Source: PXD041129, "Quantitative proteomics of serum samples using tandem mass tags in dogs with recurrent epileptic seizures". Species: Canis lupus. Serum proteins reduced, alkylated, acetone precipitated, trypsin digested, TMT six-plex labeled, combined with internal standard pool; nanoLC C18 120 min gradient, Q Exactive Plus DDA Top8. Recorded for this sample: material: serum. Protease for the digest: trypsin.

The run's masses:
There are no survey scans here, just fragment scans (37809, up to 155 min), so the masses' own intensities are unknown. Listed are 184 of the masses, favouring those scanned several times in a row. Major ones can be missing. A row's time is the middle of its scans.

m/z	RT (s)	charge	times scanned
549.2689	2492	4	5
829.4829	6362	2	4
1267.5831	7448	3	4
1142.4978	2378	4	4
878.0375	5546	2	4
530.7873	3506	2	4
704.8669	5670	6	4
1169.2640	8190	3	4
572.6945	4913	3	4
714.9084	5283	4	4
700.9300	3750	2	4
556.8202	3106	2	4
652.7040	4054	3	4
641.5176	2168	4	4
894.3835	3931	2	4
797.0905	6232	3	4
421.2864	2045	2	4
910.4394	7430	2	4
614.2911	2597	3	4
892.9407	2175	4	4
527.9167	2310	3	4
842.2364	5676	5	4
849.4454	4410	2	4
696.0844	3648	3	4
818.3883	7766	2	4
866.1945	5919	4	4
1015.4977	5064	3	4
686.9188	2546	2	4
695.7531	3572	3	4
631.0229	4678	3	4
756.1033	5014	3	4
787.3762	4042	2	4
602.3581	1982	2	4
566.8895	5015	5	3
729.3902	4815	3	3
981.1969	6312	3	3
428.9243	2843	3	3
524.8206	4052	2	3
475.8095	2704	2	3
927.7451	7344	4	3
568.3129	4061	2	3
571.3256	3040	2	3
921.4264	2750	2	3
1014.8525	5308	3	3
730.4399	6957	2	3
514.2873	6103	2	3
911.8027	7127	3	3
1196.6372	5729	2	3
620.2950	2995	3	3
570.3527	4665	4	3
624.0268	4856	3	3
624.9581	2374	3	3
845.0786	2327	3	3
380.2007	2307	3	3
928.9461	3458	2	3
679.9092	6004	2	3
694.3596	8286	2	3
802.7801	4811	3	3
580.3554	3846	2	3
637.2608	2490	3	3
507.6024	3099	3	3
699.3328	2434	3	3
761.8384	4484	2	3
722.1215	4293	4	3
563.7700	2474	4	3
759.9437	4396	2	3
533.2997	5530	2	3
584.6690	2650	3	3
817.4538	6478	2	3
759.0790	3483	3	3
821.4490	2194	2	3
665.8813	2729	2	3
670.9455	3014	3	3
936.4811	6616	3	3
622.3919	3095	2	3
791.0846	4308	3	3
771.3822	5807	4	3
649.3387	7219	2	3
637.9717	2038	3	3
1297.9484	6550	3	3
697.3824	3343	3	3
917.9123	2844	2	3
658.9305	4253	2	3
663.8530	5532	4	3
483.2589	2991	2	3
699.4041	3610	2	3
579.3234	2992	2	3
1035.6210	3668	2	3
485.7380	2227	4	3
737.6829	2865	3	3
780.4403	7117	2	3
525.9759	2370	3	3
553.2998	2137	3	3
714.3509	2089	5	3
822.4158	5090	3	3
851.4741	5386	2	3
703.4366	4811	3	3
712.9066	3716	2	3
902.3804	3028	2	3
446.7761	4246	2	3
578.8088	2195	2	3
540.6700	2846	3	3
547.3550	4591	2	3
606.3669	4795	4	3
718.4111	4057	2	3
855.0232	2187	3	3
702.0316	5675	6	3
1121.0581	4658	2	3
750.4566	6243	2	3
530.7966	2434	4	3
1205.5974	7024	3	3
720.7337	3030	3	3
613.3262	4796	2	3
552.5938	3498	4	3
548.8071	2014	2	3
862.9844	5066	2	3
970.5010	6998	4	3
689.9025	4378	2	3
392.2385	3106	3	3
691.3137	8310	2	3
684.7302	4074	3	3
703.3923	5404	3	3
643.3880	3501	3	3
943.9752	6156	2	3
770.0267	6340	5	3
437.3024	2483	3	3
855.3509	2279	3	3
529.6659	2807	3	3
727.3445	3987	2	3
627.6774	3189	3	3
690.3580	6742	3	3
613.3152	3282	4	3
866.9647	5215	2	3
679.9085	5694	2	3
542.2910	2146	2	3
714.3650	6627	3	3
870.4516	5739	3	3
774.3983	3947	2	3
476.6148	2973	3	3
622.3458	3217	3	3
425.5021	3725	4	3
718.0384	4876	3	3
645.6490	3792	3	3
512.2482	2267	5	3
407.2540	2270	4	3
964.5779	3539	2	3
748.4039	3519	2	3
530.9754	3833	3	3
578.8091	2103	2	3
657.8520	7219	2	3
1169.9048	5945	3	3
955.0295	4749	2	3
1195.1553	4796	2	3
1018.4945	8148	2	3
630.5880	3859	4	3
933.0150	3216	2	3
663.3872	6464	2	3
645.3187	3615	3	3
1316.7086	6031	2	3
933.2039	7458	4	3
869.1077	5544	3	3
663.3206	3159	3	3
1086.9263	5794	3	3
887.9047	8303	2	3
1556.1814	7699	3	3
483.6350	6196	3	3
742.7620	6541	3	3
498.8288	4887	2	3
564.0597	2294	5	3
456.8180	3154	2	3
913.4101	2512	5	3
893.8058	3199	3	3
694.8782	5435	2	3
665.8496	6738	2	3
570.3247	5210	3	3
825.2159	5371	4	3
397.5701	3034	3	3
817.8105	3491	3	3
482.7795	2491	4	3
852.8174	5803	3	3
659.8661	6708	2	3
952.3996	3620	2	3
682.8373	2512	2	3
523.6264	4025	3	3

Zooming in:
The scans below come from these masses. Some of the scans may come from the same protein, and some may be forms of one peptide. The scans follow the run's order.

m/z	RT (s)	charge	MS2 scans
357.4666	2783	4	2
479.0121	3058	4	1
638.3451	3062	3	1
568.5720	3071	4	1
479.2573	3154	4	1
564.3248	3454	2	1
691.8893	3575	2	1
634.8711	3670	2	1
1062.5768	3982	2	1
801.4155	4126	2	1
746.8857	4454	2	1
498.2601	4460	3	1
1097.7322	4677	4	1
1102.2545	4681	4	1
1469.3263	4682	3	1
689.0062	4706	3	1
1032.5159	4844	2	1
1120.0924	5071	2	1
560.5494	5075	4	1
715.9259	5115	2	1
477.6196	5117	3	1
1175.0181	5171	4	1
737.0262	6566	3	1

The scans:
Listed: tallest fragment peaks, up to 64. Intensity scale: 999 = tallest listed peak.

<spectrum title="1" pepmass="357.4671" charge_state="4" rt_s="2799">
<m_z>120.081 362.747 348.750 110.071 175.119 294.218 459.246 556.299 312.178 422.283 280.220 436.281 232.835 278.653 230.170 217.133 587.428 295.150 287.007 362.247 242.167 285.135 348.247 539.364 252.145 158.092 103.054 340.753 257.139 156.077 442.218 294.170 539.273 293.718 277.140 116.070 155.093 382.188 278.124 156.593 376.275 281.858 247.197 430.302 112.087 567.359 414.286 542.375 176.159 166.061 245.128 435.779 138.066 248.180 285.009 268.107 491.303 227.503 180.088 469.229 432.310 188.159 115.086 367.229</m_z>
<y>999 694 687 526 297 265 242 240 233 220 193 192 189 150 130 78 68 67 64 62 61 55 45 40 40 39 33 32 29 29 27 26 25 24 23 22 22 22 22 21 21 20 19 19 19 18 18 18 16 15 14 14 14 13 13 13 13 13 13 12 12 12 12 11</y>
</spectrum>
Best hit: (tmt)-K(tmt)HFPFHR
Confidence: firm
From: Histidine-rich glycoprotein (FETUB, A0A8C0NY37)
Labelled peaks: 120.08 [F immonium], 362.75 [b2++], 110.07 [H immonium], 175.12 [y1], 294.22 [b1++], 459.25 [y3], 556.30 [y4], 312.18 [y2], 436.28 [b3++], 278.65 [y4++], 230.17 [intact tag], 217.13 [int FP-CO], 587.43 [b1], 295.15 [y2-NH3], 242.17 [b2+++], 285.14 [int HF], 158.09 [y1-NH3], 257.14 [int HF-CO], 442.22 [y3-NH3], 539.27 [y4-NH3], 382.19 [int HFP], 156.59 [y2++], 112.09 [R-NH3 immonium], 245.13 [int FP]

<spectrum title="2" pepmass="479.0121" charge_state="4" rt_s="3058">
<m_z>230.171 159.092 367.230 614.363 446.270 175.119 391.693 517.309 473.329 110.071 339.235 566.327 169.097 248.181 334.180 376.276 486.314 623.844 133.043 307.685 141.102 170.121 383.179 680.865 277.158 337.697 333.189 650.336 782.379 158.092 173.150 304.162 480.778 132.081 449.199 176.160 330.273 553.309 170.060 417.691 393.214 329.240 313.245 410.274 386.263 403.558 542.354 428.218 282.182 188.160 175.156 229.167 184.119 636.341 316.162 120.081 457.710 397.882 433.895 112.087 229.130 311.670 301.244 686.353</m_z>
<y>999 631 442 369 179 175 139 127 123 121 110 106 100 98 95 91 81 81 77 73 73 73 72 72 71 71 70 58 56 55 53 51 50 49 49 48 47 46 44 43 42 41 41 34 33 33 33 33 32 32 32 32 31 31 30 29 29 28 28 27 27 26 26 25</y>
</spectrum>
Best hit: (tmt)-HWNDC(cam)K(tmt)PALSAR
Confidence: firm
From: Histidine-rich glycoprotein (FETUB, A0A8C0NY37)
Labelled peaks: 230.17 [intact tag], 159.09 [W immonium], 367.23 [b1], 614.36 [y6], 446.27 [y4], 175.12 [y1], 391.69 [b4++], 517.31 [y5], 110.07 [H immonium], 339.24 [a1], 566.33 [y8++], 169.10 [int PA], 334.18 [b3++], 486.31 [y7++], 623.84 [y9++], 133.04 [C(cam) immonium], 307.69 [y6++], 141.10 [int PA-CO], 383.18 [b4-NH3++], 680.87 [y10++], 277.16 [b2++], 333.19 [y3], 650.34 [b6++], 782.38 [b4], 158.09 [y1-NH3], 553.31 [b2], 282.18 [int PAL], 184.12 [b1++], 316.16 [y3-NH3], 433.90 [b6+++], 112.09 [R-NH3 immonium], 229.13 [y2-NH3]

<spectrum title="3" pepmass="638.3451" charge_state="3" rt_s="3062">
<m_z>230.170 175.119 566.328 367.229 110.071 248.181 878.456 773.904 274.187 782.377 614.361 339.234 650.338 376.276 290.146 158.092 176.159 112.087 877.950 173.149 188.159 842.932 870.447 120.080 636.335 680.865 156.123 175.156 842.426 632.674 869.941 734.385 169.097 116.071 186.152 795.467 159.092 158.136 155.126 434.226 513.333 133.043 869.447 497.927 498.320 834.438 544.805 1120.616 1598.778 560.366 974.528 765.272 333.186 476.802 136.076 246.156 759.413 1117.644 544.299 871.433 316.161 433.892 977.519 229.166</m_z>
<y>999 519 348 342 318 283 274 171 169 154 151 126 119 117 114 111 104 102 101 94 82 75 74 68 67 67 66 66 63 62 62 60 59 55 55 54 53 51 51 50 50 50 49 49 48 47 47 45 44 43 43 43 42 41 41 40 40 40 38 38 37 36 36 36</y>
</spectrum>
Same neutral mass as scan 2, in a different charge state and at about the same time. Shared peaks include that scan's b1, b4, b6++, y1, y3, y6, y8++ and y10++.
Best hit: (tmt)-HWNDC(cam)K(tmt)PALSAR
Confidence: firm
From: Histidine-rich glycoprotein (FETUB, A0A8C0NY37)
Labelled peaks: 230.17 [intact tag], 175.12 [y1], 566.33 [y8++], 367.23 [b1], 110.07 [H immonium], 773.90 [y11++], 782.38 [b4], 614.36 [y6], 339.23 [a1], 650.34 [b6++], 158.09 [y1-NH3], 112.09 [R-NH3 immonium], 680.87 [y10++], 632.67 [parent-NH3+++], 734.39 [b8++], 159.09 [W immonium], 133.04 [C(cam) immonium], 834.44 [b10++], 333.19 [y3], 246.16 [y2], 316.16 [y3-NH3]

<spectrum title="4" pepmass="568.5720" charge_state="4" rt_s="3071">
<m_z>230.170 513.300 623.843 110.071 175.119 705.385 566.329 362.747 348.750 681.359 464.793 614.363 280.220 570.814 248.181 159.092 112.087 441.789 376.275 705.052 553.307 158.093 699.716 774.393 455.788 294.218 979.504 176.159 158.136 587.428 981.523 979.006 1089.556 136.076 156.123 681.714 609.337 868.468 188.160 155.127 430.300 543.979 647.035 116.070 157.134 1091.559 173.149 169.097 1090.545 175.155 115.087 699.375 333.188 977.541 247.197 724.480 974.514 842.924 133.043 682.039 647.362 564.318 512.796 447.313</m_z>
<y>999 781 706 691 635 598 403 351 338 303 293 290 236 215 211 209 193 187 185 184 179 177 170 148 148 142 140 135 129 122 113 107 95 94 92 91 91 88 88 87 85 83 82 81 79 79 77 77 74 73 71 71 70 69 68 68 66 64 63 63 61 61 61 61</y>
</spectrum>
Compared with scan 2, this peptide measures about 358.24 Da heavier. Recurring here: that scan's y1, y3, y6, y8++ and y9++. Moved by the same mass, divided by the ion's charge: scan 2's b3++ to 513.30 (b4++ here), b4++ to 570.81 (b5++ here), b6+++ to 553.31 (b7+++ here).
Best hit: (tmt)-K(tmt)HWN(deam)DC(cam)K(tmt)PALSAR
Confidence: firm
From: Histidine-rich glycoprotein (FETUB, A0A8C0NY37)
Labelled peaks: 230.17 [intact tag], 513.30 [b4++], 623.84 [y9++], 110.07 [H immonium], 175.12 [y1], 566.33 [y8++], 362.75 [b2++], 681.36 [y10++], 614.36 [y6], 570.81 [b5++], 159.09 [W immonium], 112.09 [R-NH3 immonium], 553.31 [b7+++], 158.09 [y1-NH3], 699.72 [b12+++], 774.39 [y11++], 455.79 [b3++], 294.22 [b1++], 587.43 [b1], 609.34 [b9+++], 647.04 [b10+++], 169.10 [int PA], 333.19 [y3], 724.48 [b2], 842.92 [y12++], 133.04 [C(cam) immonium], 564.32 [parent-NH3++++]

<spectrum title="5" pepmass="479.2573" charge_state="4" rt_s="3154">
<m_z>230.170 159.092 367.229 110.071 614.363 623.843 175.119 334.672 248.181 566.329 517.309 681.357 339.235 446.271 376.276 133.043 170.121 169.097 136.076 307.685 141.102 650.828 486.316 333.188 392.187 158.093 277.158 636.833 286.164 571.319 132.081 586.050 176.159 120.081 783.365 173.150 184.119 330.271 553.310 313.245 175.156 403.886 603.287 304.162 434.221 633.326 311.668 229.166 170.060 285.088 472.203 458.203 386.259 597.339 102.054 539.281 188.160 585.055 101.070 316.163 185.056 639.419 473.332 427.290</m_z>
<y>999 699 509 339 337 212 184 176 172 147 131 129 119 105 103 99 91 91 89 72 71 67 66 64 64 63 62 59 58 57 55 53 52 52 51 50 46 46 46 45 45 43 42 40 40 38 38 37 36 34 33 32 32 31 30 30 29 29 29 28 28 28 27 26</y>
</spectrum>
Against scan 2, this peptide measures about 0.98 Da heavier. The peaks in common include that scan's y3, y4, y5, y6, y6++, y7++, y8++ and y9++. Moved by the same mass, divided by the ion's charge: that scan's b3++ to 334.67, b4 to 783.37, b4++ to 392.19, b6++ to 650.83, b6+++ to 434.22.
Best hit: (tmt)-HWN(deam)DC(cam)K(tmt)PALSAR
Confidence: firm
From: Histidine-rich glycoprotein (FETUB, A0A8C0NY37)
Labelled peaks: 230.17 [intact tag], 159.09 [W immonium], 367.23 [b1], 110.07 [H immonium], 614.36 [y6], 623.84 [y9++], 175.12 [y1], 334.67 [b3++], 566.33 [y8++], 517.31 [y5], 681.36 [y10++], 339.24 [a1], 446.27 [y4], 133.04 [C(cam) immonium], 169.10 [int PA], 307.69 [y6++], 141.10 [int PA-CO], 650.83 [b6++], 486.32 [y7++], 333.19 [y3], 392.19 [b4++], 158.09 [y1-NH3], 277.16 [b2++], 783.37 [b4], 184.12 [b1++], 553.31 [b2], 434.22 [b6+++], 633.33 [int DC(cam)K(tmt)], 472.20 [b5++], 597.34 [y6-NH3], 316.16 [y3-NH3]

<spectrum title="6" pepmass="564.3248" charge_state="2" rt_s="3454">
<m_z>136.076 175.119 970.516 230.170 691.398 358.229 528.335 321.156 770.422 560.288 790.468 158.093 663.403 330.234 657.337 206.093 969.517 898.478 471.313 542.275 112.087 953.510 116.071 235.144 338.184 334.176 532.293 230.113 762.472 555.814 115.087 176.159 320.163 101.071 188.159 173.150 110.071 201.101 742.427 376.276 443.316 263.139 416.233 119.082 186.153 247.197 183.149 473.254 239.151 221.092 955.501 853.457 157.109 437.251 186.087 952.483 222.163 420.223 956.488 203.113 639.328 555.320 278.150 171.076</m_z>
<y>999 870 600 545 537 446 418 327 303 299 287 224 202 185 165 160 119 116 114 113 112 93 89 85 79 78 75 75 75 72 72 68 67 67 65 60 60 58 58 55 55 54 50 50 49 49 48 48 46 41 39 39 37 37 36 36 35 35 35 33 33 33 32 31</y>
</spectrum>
Best hit: (tmt)-QIGYVYR
Confidence: firm
From: Histidine-rich glycoprotein (FETUB, A0A8C0NY37)
Labelled peaks: 136.08 [Y immonium], 175.12 [y1], 230.17 [intact tag], 691.40 [b4], 358.23 [b1], 528.34 [b3], 321.16 [y2-NH3], 770.42 [y6], 790.47 [b5], 158.09 [y1-NH3], 663.40 [a4], 330.23 [a1], 657.34 [y5], 471.31 [b2], 112.09 [R-NH3 immonium], 235.14 [int YV-CO], 338.18 [y2], 334.18 [int IGY], 762.47 [a5], 555.81 [parent-NH3++], 320.16 [int GYV], 101.07 [Q immonium], 443.32 [a2], 263.14 [int YV], 221.09 [int GY], 157.11 [y1-H2O], 437.25 [y3], 420.22 [y3-NH3], 555.32 [parent-H2O++]

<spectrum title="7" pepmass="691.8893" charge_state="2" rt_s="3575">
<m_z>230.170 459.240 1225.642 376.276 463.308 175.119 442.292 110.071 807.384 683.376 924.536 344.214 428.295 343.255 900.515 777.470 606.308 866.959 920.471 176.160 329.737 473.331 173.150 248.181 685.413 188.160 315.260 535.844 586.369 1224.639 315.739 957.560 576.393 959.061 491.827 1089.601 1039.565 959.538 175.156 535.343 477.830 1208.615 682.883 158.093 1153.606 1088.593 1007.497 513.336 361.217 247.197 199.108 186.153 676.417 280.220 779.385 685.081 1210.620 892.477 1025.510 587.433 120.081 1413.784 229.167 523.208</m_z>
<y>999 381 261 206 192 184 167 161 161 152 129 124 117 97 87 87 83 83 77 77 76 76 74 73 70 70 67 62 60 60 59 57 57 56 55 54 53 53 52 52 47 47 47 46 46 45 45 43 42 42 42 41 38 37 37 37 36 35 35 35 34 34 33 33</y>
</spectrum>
Best hit: (tmt)-NDFSNISK(tmt)
Confidence: firm
From: Histidine-rich glycoprotein (FETUB, A0A8C0NY37)
Labelled peaks: 230.17 [intact tag], 459.24 [b2], 376.28 [y1], 463.31 [y2], 807.38 [b5], 683.38 [parent-NH3++], 924.54 [y6], 344.21 [b1], 777.47 [y5], 606.31 [b3], 920.47 [b6], 576.39 [y3], 1039.57 [y7], 682.88 [parent-H2O++], 1007.50 [b7], 779.39 [a5], 892.48 [a6], 120.08 [F immonium]

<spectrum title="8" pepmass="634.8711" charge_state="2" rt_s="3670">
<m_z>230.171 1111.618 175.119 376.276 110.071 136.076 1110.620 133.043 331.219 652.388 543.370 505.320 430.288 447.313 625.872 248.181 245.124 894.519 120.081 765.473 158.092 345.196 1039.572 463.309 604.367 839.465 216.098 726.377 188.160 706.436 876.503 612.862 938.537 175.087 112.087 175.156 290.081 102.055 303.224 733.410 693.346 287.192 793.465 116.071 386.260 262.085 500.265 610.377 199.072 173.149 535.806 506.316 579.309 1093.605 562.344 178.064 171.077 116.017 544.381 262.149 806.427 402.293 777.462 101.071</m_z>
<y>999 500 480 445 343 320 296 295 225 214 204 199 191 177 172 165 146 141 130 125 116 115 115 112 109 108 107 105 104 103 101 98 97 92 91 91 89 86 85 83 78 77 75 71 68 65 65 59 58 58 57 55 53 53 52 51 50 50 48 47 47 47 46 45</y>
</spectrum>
Against scan 7, this peptide measures about 114.04 Da lighter. The peaks in common include that scan's y1, y2 and y5. Shifted by that mass: that scan's b2 to 345.20 (b1 here), b5 to 693.35 (b4 here), b6 to 806.43 (b5 here).
Best hit: (tmt)-DFSNISK(tmt)
Confidence: fair
From: Histidine-rich glycoprotein (FETUB, A0A8C0NY37), if the peptide is right
Labelled peaks: 230.17 [intact tag], 376.28 [y1], 625.87 [parent-H2O++], 120.08 [F immonium], 345.20 [b1], 463.31 [y2], 693.35 [b4], 806.43 [b5], 777.46 [y5]

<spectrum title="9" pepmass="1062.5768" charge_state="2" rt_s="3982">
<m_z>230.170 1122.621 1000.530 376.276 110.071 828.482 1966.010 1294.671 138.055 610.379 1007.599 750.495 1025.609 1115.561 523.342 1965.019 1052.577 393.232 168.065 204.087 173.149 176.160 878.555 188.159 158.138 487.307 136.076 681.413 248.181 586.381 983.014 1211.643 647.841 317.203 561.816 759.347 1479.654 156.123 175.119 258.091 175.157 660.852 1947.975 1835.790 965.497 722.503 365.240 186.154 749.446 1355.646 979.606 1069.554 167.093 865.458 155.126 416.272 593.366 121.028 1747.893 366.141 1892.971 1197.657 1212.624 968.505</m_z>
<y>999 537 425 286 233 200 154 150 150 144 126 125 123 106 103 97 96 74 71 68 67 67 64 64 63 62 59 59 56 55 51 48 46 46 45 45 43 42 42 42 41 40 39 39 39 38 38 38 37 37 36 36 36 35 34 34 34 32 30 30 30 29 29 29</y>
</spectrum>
Best hit: (tmt)-YK(tmt)QEN(deam)GDFASFK(tmt) selected as M+2
Confidence: good
From: Histidine-rich glycoprotein (FETUB, A0A8C0NY37)
Labelled peaks: 230.17 [intact tag], 1122.62 [b5], 1000.53 [y7], 376.28 [y1], 828.48 [y5], 1294.67 [b7], 610.38 [y3], 1007.60 [b4], 750.50 [b2], 1115.56 [y8], 523.34 [y2], 1052.58 [parent-H2O++], 393.23 [b1], 878.56 [b3], 136.08 [Y immonium], 681.41 [y4], 647.84 [b7++], 722.50 [a2], 365.24 [a1], 1355.65 [y10-NH3], 979.61 [a4], 865.46 [y11++]

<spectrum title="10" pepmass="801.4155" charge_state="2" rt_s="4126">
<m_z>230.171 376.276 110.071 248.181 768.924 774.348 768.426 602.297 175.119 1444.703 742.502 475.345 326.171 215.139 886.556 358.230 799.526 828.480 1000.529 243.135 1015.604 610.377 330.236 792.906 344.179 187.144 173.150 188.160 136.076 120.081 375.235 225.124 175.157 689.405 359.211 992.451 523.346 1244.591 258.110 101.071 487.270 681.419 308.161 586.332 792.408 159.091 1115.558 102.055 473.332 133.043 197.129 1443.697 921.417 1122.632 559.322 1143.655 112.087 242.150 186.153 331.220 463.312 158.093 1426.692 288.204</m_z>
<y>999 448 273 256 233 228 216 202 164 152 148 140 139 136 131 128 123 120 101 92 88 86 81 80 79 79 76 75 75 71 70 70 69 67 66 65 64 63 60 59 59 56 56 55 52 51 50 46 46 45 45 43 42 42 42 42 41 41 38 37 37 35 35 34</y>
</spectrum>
Best hit: (tmt)-QEN(deam)GDFASFK(tmt)
Confidence: firm
From: Histidine-rich glycoprotein (FETUB, A0A8C0NY37)
Labelled peaks: 230.17 [intact tag], 376.28 [y1], 774.35 [b5], 602.30 [b3], 358.23 [b1], 828.48 [y5], 1000.53 [y7], 610.38 [y3], 330.24 [a1], 792.91 [parent-NH3++], 120.08 [F immonium], 992.45 [b7], 523.35 [y2], 1244.59 [y9], 101.07 [Q immonium], 487.27 [b2], 681.42 [y4], 792.41 [parent-H2O++], 1115.56 [y8], 102.06 [E immonium], 921.42 [b6]

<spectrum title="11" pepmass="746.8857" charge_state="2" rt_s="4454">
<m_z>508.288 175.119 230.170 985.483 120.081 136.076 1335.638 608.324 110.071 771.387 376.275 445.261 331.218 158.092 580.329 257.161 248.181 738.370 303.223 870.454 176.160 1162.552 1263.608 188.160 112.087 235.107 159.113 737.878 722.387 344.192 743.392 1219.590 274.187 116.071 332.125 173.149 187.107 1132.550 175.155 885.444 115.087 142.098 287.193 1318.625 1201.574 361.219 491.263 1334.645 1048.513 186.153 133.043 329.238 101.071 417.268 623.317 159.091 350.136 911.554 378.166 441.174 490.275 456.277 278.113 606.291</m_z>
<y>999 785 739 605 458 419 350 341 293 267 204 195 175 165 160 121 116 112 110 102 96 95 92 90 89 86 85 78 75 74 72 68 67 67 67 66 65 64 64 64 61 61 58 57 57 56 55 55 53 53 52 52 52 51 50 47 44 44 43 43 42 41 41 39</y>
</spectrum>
Best hit: (tmt)-TNYYVDFSVR
Confidence: firm
From: Histidine-rich glycoprotein (FETUB, A0A8C0NY37)
Labelled peaks: 508.29 [y4], 175.12 [y1], 230.17 [intact tag], 985.48 [b6], 120.08 [F immonium], 136.08 [Y immonium], 608.32 [b3], 771.39 [b4], 445.26 [b2], 331.22 [b1], 158.09 [y1-NH3], 580.33 [a3], 257.16 [y2-NH3], 738.37 [parent-NH3++], 303.22 [a1], 870.45 [b5], 1162.55 [y9], 112.09 [R-NH3 immonium], 235.11 [int FS], 159.11 [int SV-CO], 737.88 [parent-H2O++], 722.39 [y6], 344.19 [y3-NH3], 743.39 [a4], 1219.59 [b8], 274.19 [y2], 332.13 [int DFS-H2O], 187.11 [int SV], 1132.55 [b7], 885.44 [y7], 1201.57 [b8-H2O], 361.22 [y3], 491.26 [y4-NH3], 1048.51 [y8], 417.27 [a2], 623.32 [y5], 350.14 [int DFS], 378.17 [int YVD], 441.17 [int NYY], 490.28 [y4-H2O], 278.11 [int NY], 606.29 [y5-NH3]

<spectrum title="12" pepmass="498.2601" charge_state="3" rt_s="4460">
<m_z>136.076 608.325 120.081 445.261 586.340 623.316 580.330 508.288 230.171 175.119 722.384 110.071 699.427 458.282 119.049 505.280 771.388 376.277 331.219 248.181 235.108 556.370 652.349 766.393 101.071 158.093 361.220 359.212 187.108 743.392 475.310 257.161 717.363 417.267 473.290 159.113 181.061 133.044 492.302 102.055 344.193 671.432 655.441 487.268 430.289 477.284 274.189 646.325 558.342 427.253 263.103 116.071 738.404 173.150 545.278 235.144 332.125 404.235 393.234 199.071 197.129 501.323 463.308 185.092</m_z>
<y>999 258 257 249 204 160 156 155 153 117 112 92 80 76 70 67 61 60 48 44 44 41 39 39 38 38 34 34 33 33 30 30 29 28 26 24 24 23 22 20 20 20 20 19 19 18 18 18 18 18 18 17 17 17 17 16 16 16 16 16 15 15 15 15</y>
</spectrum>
The same neutral mass as scan 11, in a different charge state and at about the same time. Shared peaks include scan 11's b3, b4, y1, y2, y3, y4, y5 and y6.
Best hit: (tmt)-TNYYVDFSVR
Confidence: firm
From: Histidine-rich glycoprotein (FETUB, A0A8C0NY37)
Labelled peaks: 136.08 [Y immonium], 608.33 [b3], 120.08 [F immonium], 445.26 [b2], 623.32 [y5], 580.33 [a3], 508.29 [y4], 230.17 [intact tag], 175.12 [y1], 722.38 [y6], 771.39 [b4], 331.22 [b1], 235.11 [int FS], 158.09 [y1-NH3], 361.22 [y3], 187.11 [int SV], 743.39 [a4], 257.16 [y2-NH3], 417.27 [a2], 159.11 [int SV-CO], 344.19 [y3-NH3], 274.19 [y2], 427.25 [b2-H2O], 263.10 [int DF]

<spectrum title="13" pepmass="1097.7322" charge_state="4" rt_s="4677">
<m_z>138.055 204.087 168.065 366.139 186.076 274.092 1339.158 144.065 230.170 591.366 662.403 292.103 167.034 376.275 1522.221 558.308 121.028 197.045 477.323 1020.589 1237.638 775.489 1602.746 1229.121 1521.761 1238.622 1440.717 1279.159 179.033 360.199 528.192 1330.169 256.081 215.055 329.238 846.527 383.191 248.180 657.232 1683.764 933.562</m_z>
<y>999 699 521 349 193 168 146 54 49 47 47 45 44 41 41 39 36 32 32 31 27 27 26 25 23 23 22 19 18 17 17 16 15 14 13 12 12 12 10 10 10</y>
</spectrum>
Best hit: (tmt)-VNDFN(HexNAc4Hex5NeuAc1)C(cam)TTSSVSSALANTK(tmt)
Confidence: good
From: Histidine-rich glycoprotein (FETUB, A0A8C0NY37)
Labelled peaks: 138.06 [oxonium HexNAc fragment], 204.09 [oxonium HexNAc], 168.07 [oxonium HexNAc-2H2O], 366.14 [oxonium HexHexNAc], 186.08 [oxonium HexNAc-H2O], 274.09 [oxonium NeuAc-H2O], 144.07 [oxonium HexNAc fragment], 230.17 [intact tag], 591.37 [y3], 662.40 [y4], 292.10 [oxonium NeuAc], 376.28 [y1], 558.31 [b3], 477.32 [y2], 1020.59 [y8], 1237.64 [Y0++], 775.49 [y5], 1440.72 [Y2++], 528.19 [oxonium Hex2HexNAc], 329.24 [b1], 846.53 [y6], 657.23 [oxonium HexHexNAcNeuAc], 933.56 [y7]

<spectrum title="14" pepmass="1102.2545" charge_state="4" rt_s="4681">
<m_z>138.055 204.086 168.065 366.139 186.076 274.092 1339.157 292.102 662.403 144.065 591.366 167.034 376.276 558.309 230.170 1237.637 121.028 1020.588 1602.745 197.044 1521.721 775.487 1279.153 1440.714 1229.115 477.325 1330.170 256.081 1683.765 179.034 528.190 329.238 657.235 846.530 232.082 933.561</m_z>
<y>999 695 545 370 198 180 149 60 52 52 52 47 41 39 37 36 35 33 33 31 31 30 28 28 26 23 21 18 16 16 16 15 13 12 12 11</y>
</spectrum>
Best hit: (tmt)-VNDFNC(cam)TTSSVSSALANTK(tmt) plus an N-glycan near 1931 Da; its composition is open, taking the precursor as the M+1 isotope peak
Confidence: good
From: Histidine-rich glycoprotein (FETUB, A0A8C0NY37)
Labelled peaks: 138.06 [oxonium HexNAc fragment], 204.09 [oxonium HexNAc], 168.07 [oxonium HexNAc-2H2O], 366.14 [oxonium HexHexNAc], 186.08 [oxonium HexNAc-H2O], 662.40 [y4], 144.07 [oxonium HexNAc fragment], 591.37 [y3], 376.28 [y1], 558.31 [b3], 230.17 [intact tag], 1237.64 [Y0++], 1020.59 [y8], 775.49 [y5], 1440.71 [Y2++], 477.33 [y2], 528.19 [oxonium Hex2HexNAc], 329.24 [b1], 846.53 [y6], 933.56 [y7]

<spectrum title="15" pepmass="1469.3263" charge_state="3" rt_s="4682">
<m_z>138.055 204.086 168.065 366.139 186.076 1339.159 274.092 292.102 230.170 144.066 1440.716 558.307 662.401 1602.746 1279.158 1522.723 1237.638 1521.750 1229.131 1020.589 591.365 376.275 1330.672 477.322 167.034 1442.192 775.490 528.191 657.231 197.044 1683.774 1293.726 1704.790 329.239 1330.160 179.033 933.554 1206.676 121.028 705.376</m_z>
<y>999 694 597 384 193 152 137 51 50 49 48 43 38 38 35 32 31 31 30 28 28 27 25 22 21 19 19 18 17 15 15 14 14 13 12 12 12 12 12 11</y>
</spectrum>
Best hit: (tmt)-VNDFNC(cam)TTSSVSSALANTK(tmt) carrying about 1931 Da of N-glycan of unsettled composition, taking the precursor as the M+1 isotope peak
Confidence: good
From: Histidine-rich glycoprotein (FETUB, A0A8C0NY37)
Labelled peaks: 138.06 [oxonium HexNAc fragment], 204.09 [oxonium HexNAc], 168.07 [oxonium HexNAc-2H2O], 366.14 [oxonium HexHexNAc], 186.08 [oxonium HexNAc-H2O], 1339.16 [Y1++], 230.17 [intact tag], 144.07 [oxonium HexNAc fragment], 1440.72 [Y2++], 558.31 [b3], 662.40 [y4], 1237.64 [Y0++], 1521.75 [Y3++], 1020.59 [y8], 591.37 [y3], 376.28 [y1], 477.32 [y2], 775.49 [y5], 528.19 [oxonium Hex2HexNAc], 1683.77 [Y5++], 1293.73 [y11], 329.24 [b1], 933.55 [y7], 1206.68 [y10], 705.38 [b4]

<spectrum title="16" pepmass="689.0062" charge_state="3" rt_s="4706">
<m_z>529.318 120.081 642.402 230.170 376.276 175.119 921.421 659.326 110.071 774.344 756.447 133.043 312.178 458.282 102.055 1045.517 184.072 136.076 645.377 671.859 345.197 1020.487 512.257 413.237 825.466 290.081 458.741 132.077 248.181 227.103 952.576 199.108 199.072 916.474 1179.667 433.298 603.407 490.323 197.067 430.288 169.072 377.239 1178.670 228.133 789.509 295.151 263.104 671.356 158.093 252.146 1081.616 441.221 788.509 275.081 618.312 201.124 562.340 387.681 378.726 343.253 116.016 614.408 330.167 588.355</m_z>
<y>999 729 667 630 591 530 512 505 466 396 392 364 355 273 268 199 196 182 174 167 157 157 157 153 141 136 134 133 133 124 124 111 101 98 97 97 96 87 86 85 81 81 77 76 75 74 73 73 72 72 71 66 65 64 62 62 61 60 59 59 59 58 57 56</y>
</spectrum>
Best hit: (tmt)-DIAINC(cam)EVFN(deam)FAEHR
Confidence: firm
From: Histidine-rich glycoprotein (FETUB, A0A8C0NY37)
Labelled peaks: 529.32 [b3], 120.08 [F immonium], 642.40 [b4], 230.17 [intact tag], 175.12 [y1], 921.42 [y7], 659.33 [y5], 110.07 [H immonium], 756.45 [b5], 133.04 [C(cam) immonium], 312.18 [y2], 458.28 [b2], 102.06 [E immonium], 1045.52 [b7], 345.20 [b1], 1020.49 [y8], 512.26 [y4], 290.08 [int C(cam)E], 916.47 [b6], 430.29 [a2], 228.13 [int IN], 295.15 [y2-NH3], 263.10 [int FN(deam)], 158.09 [y1-NH3], 441.22 [y3], 275.08 [int NC(cam)], 387.68 [y6++], 614.41 [a4], 330.17 [y5++]

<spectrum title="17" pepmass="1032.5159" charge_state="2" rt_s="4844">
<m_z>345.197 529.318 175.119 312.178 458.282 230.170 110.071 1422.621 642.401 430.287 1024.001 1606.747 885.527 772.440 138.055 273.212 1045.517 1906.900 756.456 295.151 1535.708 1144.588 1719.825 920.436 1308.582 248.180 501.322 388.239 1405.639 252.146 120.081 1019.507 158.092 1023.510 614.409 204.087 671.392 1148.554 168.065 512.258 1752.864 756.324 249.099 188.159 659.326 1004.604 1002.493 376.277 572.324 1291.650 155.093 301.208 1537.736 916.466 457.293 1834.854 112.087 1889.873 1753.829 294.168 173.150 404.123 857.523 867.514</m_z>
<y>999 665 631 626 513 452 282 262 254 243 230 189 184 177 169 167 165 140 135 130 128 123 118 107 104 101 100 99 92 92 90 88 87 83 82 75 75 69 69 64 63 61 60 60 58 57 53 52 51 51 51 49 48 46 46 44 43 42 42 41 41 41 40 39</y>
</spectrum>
Relative to scan 16, the neutral mass is about 0.98 Da lighter. Shared peaks include scan 16's b3, b4, b6, b7, y1, y2, y4 and y5. Shifted by that mass: that scan's y7 to 920.44, y8 to 1019.51.
Best hit: (tmt)-DIAINC(cam)EVFNFAEHR
Confidence: firm
From: Histidine-rich glycoprotein (FETUB, A0A8C0NY37)
Labelled peaks: 345.20 [b1], 529.32 [b3], 175.12 [y1], 312.18 [y2], 458.28 [b2], 230.17 [intact tag], 110.07 [H immonium], 1422.62 [y11], 642.40 [b4], 430.29 [a2], 1024.00 [parent-NH3++], 1606.75 [y13], 1045.52 [b7], 295.15 [y2-NH3], 1535.71 [y12], 1144.59 [b8], 1719.83 [y14], 920.44 [y7], 1308.58 [y10], 501.32 [a3], 120.08 [F immonium], 1019.51 [y8], 158.09 [y1-NH3], 1023.51 [parent-H2O++], 614.41 [a4], 1148.55 [y9], 512.26 [y4], 1752.86 [b13], 659.33 [y5], 1291.65 [b9], 916.47 [b6], 112.09 [R-NH3 immonium], 294.17 [y2-H2O], 404.12 [int NC(cam)E]

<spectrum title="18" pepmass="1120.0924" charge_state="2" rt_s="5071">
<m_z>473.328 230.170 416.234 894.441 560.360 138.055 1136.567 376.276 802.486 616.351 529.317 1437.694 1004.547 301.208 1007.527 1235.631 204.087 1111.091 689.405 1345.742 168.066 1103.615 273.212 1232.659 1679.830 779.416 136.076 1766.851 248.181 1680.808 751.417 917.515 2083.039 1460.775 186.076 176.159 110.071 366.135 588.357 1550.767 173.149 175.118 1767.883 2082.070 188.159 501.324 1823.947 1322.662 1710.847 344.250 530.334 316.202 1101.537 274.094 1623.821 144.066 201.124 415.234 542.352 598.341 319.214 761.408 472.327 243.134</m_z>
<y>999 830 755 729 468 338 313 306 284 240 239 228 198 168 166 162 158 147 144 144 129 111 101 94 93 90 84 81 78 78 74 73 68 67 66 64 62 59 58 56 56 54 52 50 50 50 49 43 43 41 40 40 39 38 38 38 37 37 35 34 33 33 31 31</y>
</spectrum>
Best hit: (tmt)-ADLSYDIEVSDLESPK(tmt)
Confidence: firm
From: Histidine-rich glycoprotein (FETUB, A0A8C0NY37)
Labelled peaks: 473.33 [y2], 230.17 [intact tag], 416.23 [b2], 894.44 [b6], 560.36 [y3], 1136.57 [b8], 376.28 [y1], 802.49 [y5], 616.35 [b4], 529.32 [b3], 1437.69 [b11], 1004.55 [y7], 301.21 [b1], 1007.53 [b7], 1235.63 [b9], 1111.09 [parent-H2O++], 689.41 [y4], 1345.74 [y10], 1103.62 [y8], 273.21 [a1], 1232.66 [y9], 1679.83 [b13], 779.42 [b5], 136.08 [Y immonium], 1766.85 [b14], 751.42 [a5], 917.52 [y6], 1460.78 [y11], 588.36 [a4], 1550.77 [b12], 501.32 [a3], 1823.95 [y14], 1322.66 [b10], 1623.82 [y12], 201.12 [int LS], 542.35 [y3-H2O], 598.34 [b4-H2O], 761.41 [b5-H2O], 243.13 [int IE]

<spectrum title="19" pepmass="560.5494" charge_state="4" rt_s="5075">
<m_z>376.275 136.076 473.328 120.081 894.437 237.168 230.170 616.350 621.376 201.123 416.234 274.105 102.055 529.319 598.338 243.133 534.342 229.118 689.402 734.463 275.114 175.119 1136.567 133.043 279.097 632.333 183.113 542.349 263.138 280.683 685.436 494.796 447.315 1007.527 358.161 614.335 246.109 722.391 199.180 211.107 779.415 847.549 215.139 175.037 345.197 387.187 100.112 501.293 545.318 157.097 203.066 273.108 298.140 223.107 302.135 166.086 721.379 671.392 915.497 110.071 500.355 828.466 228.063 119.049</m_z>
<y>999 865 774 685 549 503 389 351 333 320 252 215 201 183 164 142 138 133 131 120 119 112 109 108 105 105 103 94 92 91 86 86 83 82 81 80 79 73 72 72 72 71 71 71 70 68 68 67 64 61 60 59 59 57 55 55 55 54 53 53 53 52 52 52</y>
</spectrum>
Same neutral mass as scan 18, at another charge and at about the same time. Recurring here: scan 18's b4, b5, b6, b7, b8, y1, y2 and y4.
Best hit: (tmt)-ADLSYDIEVSDLESPK(tmt)
Confidence: firm
From: Histidine-rich glycoprotein (FETUB, A0A8C0NY37)
Labelled peaks: 376.28 [y1], 136.08 [Y immonium], 473.33 [y2], 894.44 [b6], 237.17 [y2++], 230.17 [intact tag], 616.35 [b4], 201.12 [int LS], 416.23 [b2], 102.06 [E immonium], 529.32 [b3], 598.34 [b4-H2O], 243.13 [int IE], 229.12 [int DL], 689.40 [y4], 1136.57 [b8], 279.10 [int YD], 183.11 [int LS-H2O], 542.35 [y3-H2O], 280.68 [y3++], 1007.53 [b7], 358.16 [int DIE], 779.42 [b5], 215.14 [int IE-CO], 203.07 [int SD], 302.14 [int VSD], 671.39 [y4-H2O]

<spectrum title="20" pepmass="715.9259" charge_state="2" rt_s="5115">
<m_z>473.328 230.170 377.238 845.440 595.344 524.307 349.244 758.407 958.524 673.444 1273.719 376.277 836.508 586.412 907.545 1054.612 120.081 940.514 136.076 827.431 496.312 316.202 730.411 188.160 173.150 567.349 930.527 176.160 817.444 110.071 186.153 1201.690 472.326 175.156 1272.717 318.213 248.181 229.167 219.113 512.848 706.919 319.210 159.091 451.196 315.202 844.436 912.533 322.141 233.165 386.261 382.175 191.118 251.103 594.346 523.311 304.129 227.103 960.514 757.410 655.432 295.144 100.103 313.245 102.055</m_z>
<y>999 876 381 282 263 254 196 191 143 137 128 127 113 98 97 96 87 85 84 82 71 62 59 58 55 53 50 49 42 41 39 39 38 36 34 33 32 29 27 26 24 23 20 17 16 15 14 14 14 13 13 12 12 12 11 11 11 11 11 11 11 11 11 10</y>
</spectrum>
Best hit: (tmt)-FFAYSLPK(tmt)
Confidence: firm
From: Histidine-rich glycoprotein (FETUB, A0A8C0NY37)
Labelled peaks: 473.33 [y2], 230.17 [intact tag], 377.24 [b1], 845.44 [b5], 595.34 [b3], 524.31 [b2], 349.24 [a1], 758.41 [b4], 958.52 [b6], 673.44 [y4], 376.28 [y1], 836.51 [y5], 586.41 [y3], 907.55 [y6], 1054.61 [y7], 120.08 [F immonium], 940.51 [b6-H2O], 136.08 [Y immonium], 827.43 [b5-H2O], 496.31 [a2], 730.41 [a4], 567.35 [a3], 930.53 [a6], 817.44 [a5], 219.11 [int FA], 706.92 [parent-H2O++], 322.14 [int AYS], 382.18 [int FAY], 191.12 [int FA-CO], 251.10 [int YS], 304.13 [int AYS-H2O], 655.43 [y4-H2O]

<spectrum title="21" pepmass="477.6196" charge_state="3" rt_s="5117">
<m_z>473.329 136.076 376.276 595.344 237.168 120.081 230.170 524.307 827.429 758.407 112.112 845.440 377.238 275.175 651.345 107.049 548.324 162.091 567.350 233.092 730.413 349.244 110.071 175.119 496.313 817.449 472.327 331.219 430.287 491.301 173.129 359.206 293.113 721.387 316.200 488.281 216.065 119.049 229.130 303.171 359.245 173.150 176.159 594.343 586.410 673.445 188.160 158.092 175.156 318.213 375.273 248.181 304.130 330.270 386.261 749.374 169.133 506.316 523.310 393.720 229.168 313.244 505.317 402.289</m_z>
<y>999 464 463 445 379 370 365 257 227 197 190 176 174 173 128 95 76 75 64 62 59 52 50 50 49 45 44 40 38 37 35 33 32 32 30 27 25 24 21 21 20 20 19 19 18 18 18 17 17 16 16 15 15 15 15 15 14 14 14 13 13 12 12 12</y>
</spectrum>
The same neutral mass as scan 20, at another charge and at about the same time. Recurring here: that scan's b2, b3, b4, b5, y1, y2, y3 and y4.
Best hit: (tmt)-FFAYSLPK(tmt)
Confidence: firm
From: Histidine-rich glycoprotein (FETUB, A0A8C0NY37)
Labelled peaks: 473.33 [y2], 136.08 [Y immonium], 376.28 [y1], 595.34 [b3], 237.17 [y2++], 120.08 [F immonium], 230.17 [intact tag], 524.31 [b2], 827.43 [b5-H2O], 758.41 [b4], 845.44 [b5], 377.24 [b1], 567.35 [a3], 730.41 [a4], 349.24 [a1], 496.31 [a2], 817.45 [a5], 359.25 [y1-NH3], 586.41 [y3], 673.45 [y4]

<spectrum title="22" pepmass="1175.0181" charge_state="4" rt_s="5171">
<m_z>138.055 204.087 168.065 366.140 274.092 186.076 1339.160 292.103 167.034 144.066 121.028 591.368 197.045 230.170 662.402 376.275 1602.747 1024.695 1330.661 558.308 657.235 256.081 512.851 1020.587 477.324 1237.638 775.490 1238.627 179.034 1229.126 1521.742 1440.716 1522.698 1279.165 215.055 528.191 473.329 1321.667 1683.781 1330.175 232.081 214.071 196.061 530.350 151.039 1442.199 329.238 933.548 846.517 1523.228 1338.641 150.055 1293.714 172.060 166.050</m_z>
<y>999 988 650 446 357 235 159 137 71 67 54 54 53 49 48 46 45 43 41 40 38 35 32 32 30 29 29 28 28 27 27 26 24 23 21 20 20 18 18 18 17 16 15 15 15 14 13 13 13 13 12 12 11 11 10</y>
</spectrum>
Best hit: (tmt)-VNDFNC(cam)TTSSVSSALANTK(tmt) carrying about 2223 Da of N-glycan of unsettled composition
Confidence: good
From: Histidine-rich glycoprotein (FETUB, A0A8C0NY37)
Labelled peaks: 138.06 [oxonium HexNAc fragment], 204.09 [oxonium HexNAc], 168.07 [oxonium HexNAc-2H2O], 366.14 [oxonium HexHexNAc], 186.08 [oxonium HexNAc-H2O], 1339.16 [Y1++], 144.07 [oxonium HexNAc fragment], 591.37 [y3], 230.17 [intact tag], 662.40 [y4], 376.28 [y1], 1602.75 [Y4++], 558.31 [b3], 1020.59 [y8], 477.32 [y2], 1237.64 [Y0++], 775.49 [y5], 1521.74 [Y3++], 1440.72 [Y2++], 528.19 [oxonium Hex2HexNAc], 1683.78 [Y5++], 329.24 [b1], 933.55 [y7], 846.52 [y6], 1293.71 [y11]

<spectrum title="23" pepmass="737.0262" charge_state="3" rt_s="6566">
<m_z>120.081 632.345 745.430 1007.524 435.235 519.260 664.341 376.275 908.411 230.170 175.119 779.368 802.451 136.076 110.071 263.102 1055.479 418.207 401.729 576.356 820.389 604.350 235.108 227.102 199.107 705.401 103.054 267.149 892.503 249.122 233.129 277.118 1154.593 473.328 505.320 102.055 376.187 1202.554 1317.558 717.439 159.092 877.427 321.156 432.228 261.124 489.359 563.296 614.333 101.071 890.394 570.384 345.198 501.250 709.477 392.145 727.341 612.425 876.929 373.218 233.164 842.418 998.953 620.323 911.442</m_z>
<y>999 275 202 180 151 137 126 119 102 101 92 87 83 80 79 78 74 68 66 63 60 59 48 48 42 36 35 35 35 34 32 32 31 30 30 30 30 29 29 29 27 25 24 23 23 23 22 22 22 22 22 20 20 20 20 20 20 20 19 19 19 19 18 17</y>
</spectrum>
Best hit: (tmt)-DSSILFDFFEDTQPYR
Confidence: firm
From: Histidine-rich glycoprotein (FETUB, A0A8C0NY37)
Labelled peaks: 120.08 [F immonium], 632.35 [b4], 745.43 [b5], 1007.52 [b7], 435.24 [y3], 519.26 [b3], 664.34 [y5], 908.41 [y7], 230.17 [intact tag], 175.12 [y1], 779.37 [y6], 136.08 [Y immonium], 263.10 [int FD], 1055.48 [y8], 418.21 [y3-NH3], 604.35 [a4], 235.11 [int FD-CO], 892.50 [b6], 249.12 [int FE-CO], 233.13 [int PY-CO], 277.12 [int FE], 1154.59 [b8], 102.06 [E immonium], 376.19 [int LFD], 1202.55 [y9], 717.44 [a5], 321.16 [y2-NH3], 432.23 [b2], 261.12 [int PY], 563.30 [y4], 614.33 [b4-H2O], 101.07 [Q immonium], 890.39 [y7-H2O], 345.20 [b1], 501.25 [b3-H2O], 392.15 [int FED]

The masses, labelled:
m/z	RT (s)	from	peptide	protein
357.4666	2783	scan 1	(tmt)-K(tmt)HFPFHR	FETUB
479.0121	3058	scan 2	(tmt)-HWNDC(cam)K(tmt)PALSAR	FETUB
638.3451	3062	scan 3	(tmt)-HWNDC(cam)K(tmt)PALSAR	FETUB
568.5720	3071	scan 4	(tmt)-K(tmt)HWN(deam)DC(cam)K(tmt)PALSAR	FETUB
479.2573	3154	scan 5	(tmt)-HWN(deam)DC(cam)K(tmt)PALSAR	FETUB
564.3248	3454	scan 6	(tmt)-QIGYVYR	FETUB
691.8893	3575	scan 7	(tmt)-NDFSNISK(tmt)	FETUB
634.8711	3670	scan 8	(tmt)-DFSNISK(tmt) (uncertain)	FETUB, if the peptide is right
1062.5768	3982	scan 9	(tmt)-YK(tmt)QEN(deam)GDFASFK(tmt) selected as M+2	FETUB
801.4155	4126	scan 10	(tmt)-QEN(deam)GDFASFK(tmt)	FETUB
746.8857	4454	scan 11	(tmt)-TNYYVDFSVR	FETUB
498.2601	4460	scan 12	(tmt)-TNYYVDFSVR	FETUB
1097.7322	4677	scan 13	(tmt)-VNDFN(HexNAc4Hex5NeuAc1)C(cam)TTSSVSSALANTK(tmt)	FETUB
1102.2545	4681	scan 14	(tmt)-VNDFNC(cam)TTSSVSSALANTK(tmt) plus an N-glycan near 1931 Da; its composition is open, taking the precursor as the M+1 isotope peak	FETUB
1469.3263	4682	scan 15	(tmt)-VNDFNC(cam)TTSSVSSALANTK(tmt) plus an N-glycan near 1931 Da; its composition is open, taking the precursor as the M+1 isotope peak	FETUB
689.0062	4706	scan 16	(tmt)-DIAINC(cam)EVFN(deam)FAEHR	FETUB
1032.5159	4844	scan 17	(tmt)-DIAINC(cam)EVFNFAEHR	FETUB
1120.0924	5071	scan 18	(tmt)-ADLSYDIEVSDLESPK(tmt)	FETUB
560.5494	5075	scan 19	(tmt)-ADLSYDIEVSDLESPK(tmt)	FETUB
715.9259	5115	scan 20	(tmt)-FFAYSLPK(tmt)	FETUB
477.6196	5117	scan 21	(tmt)-FFAYSLPK(tmt)	FETUB
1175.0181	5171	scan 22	(tmt)-VNDFNC(cam)TTSSVSSALANTK(tmt), glycosylated (about 2223 Da of glycan, composition uncertain)	FETUB
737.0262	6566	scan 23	(tmt)-DSSILFDFFEDTQPYR	FETUB

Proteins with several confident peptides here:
- Scans 1, 2, 3, 4, 5, 6, 7, 9, 10, 11, 12, 13, 14, 15, 16, 17, 18, 19, 20, 21, 22 and 23: 13 peptides of Histidine-rich glycoprotein (FETUB, A0A8C0NY37). These scans cover residues 254-266, 291-325, 335-346, 362-371, 391-421, 591-597, 599-605 and 655-670 of its 670 residues. Scan 8 may belong here too.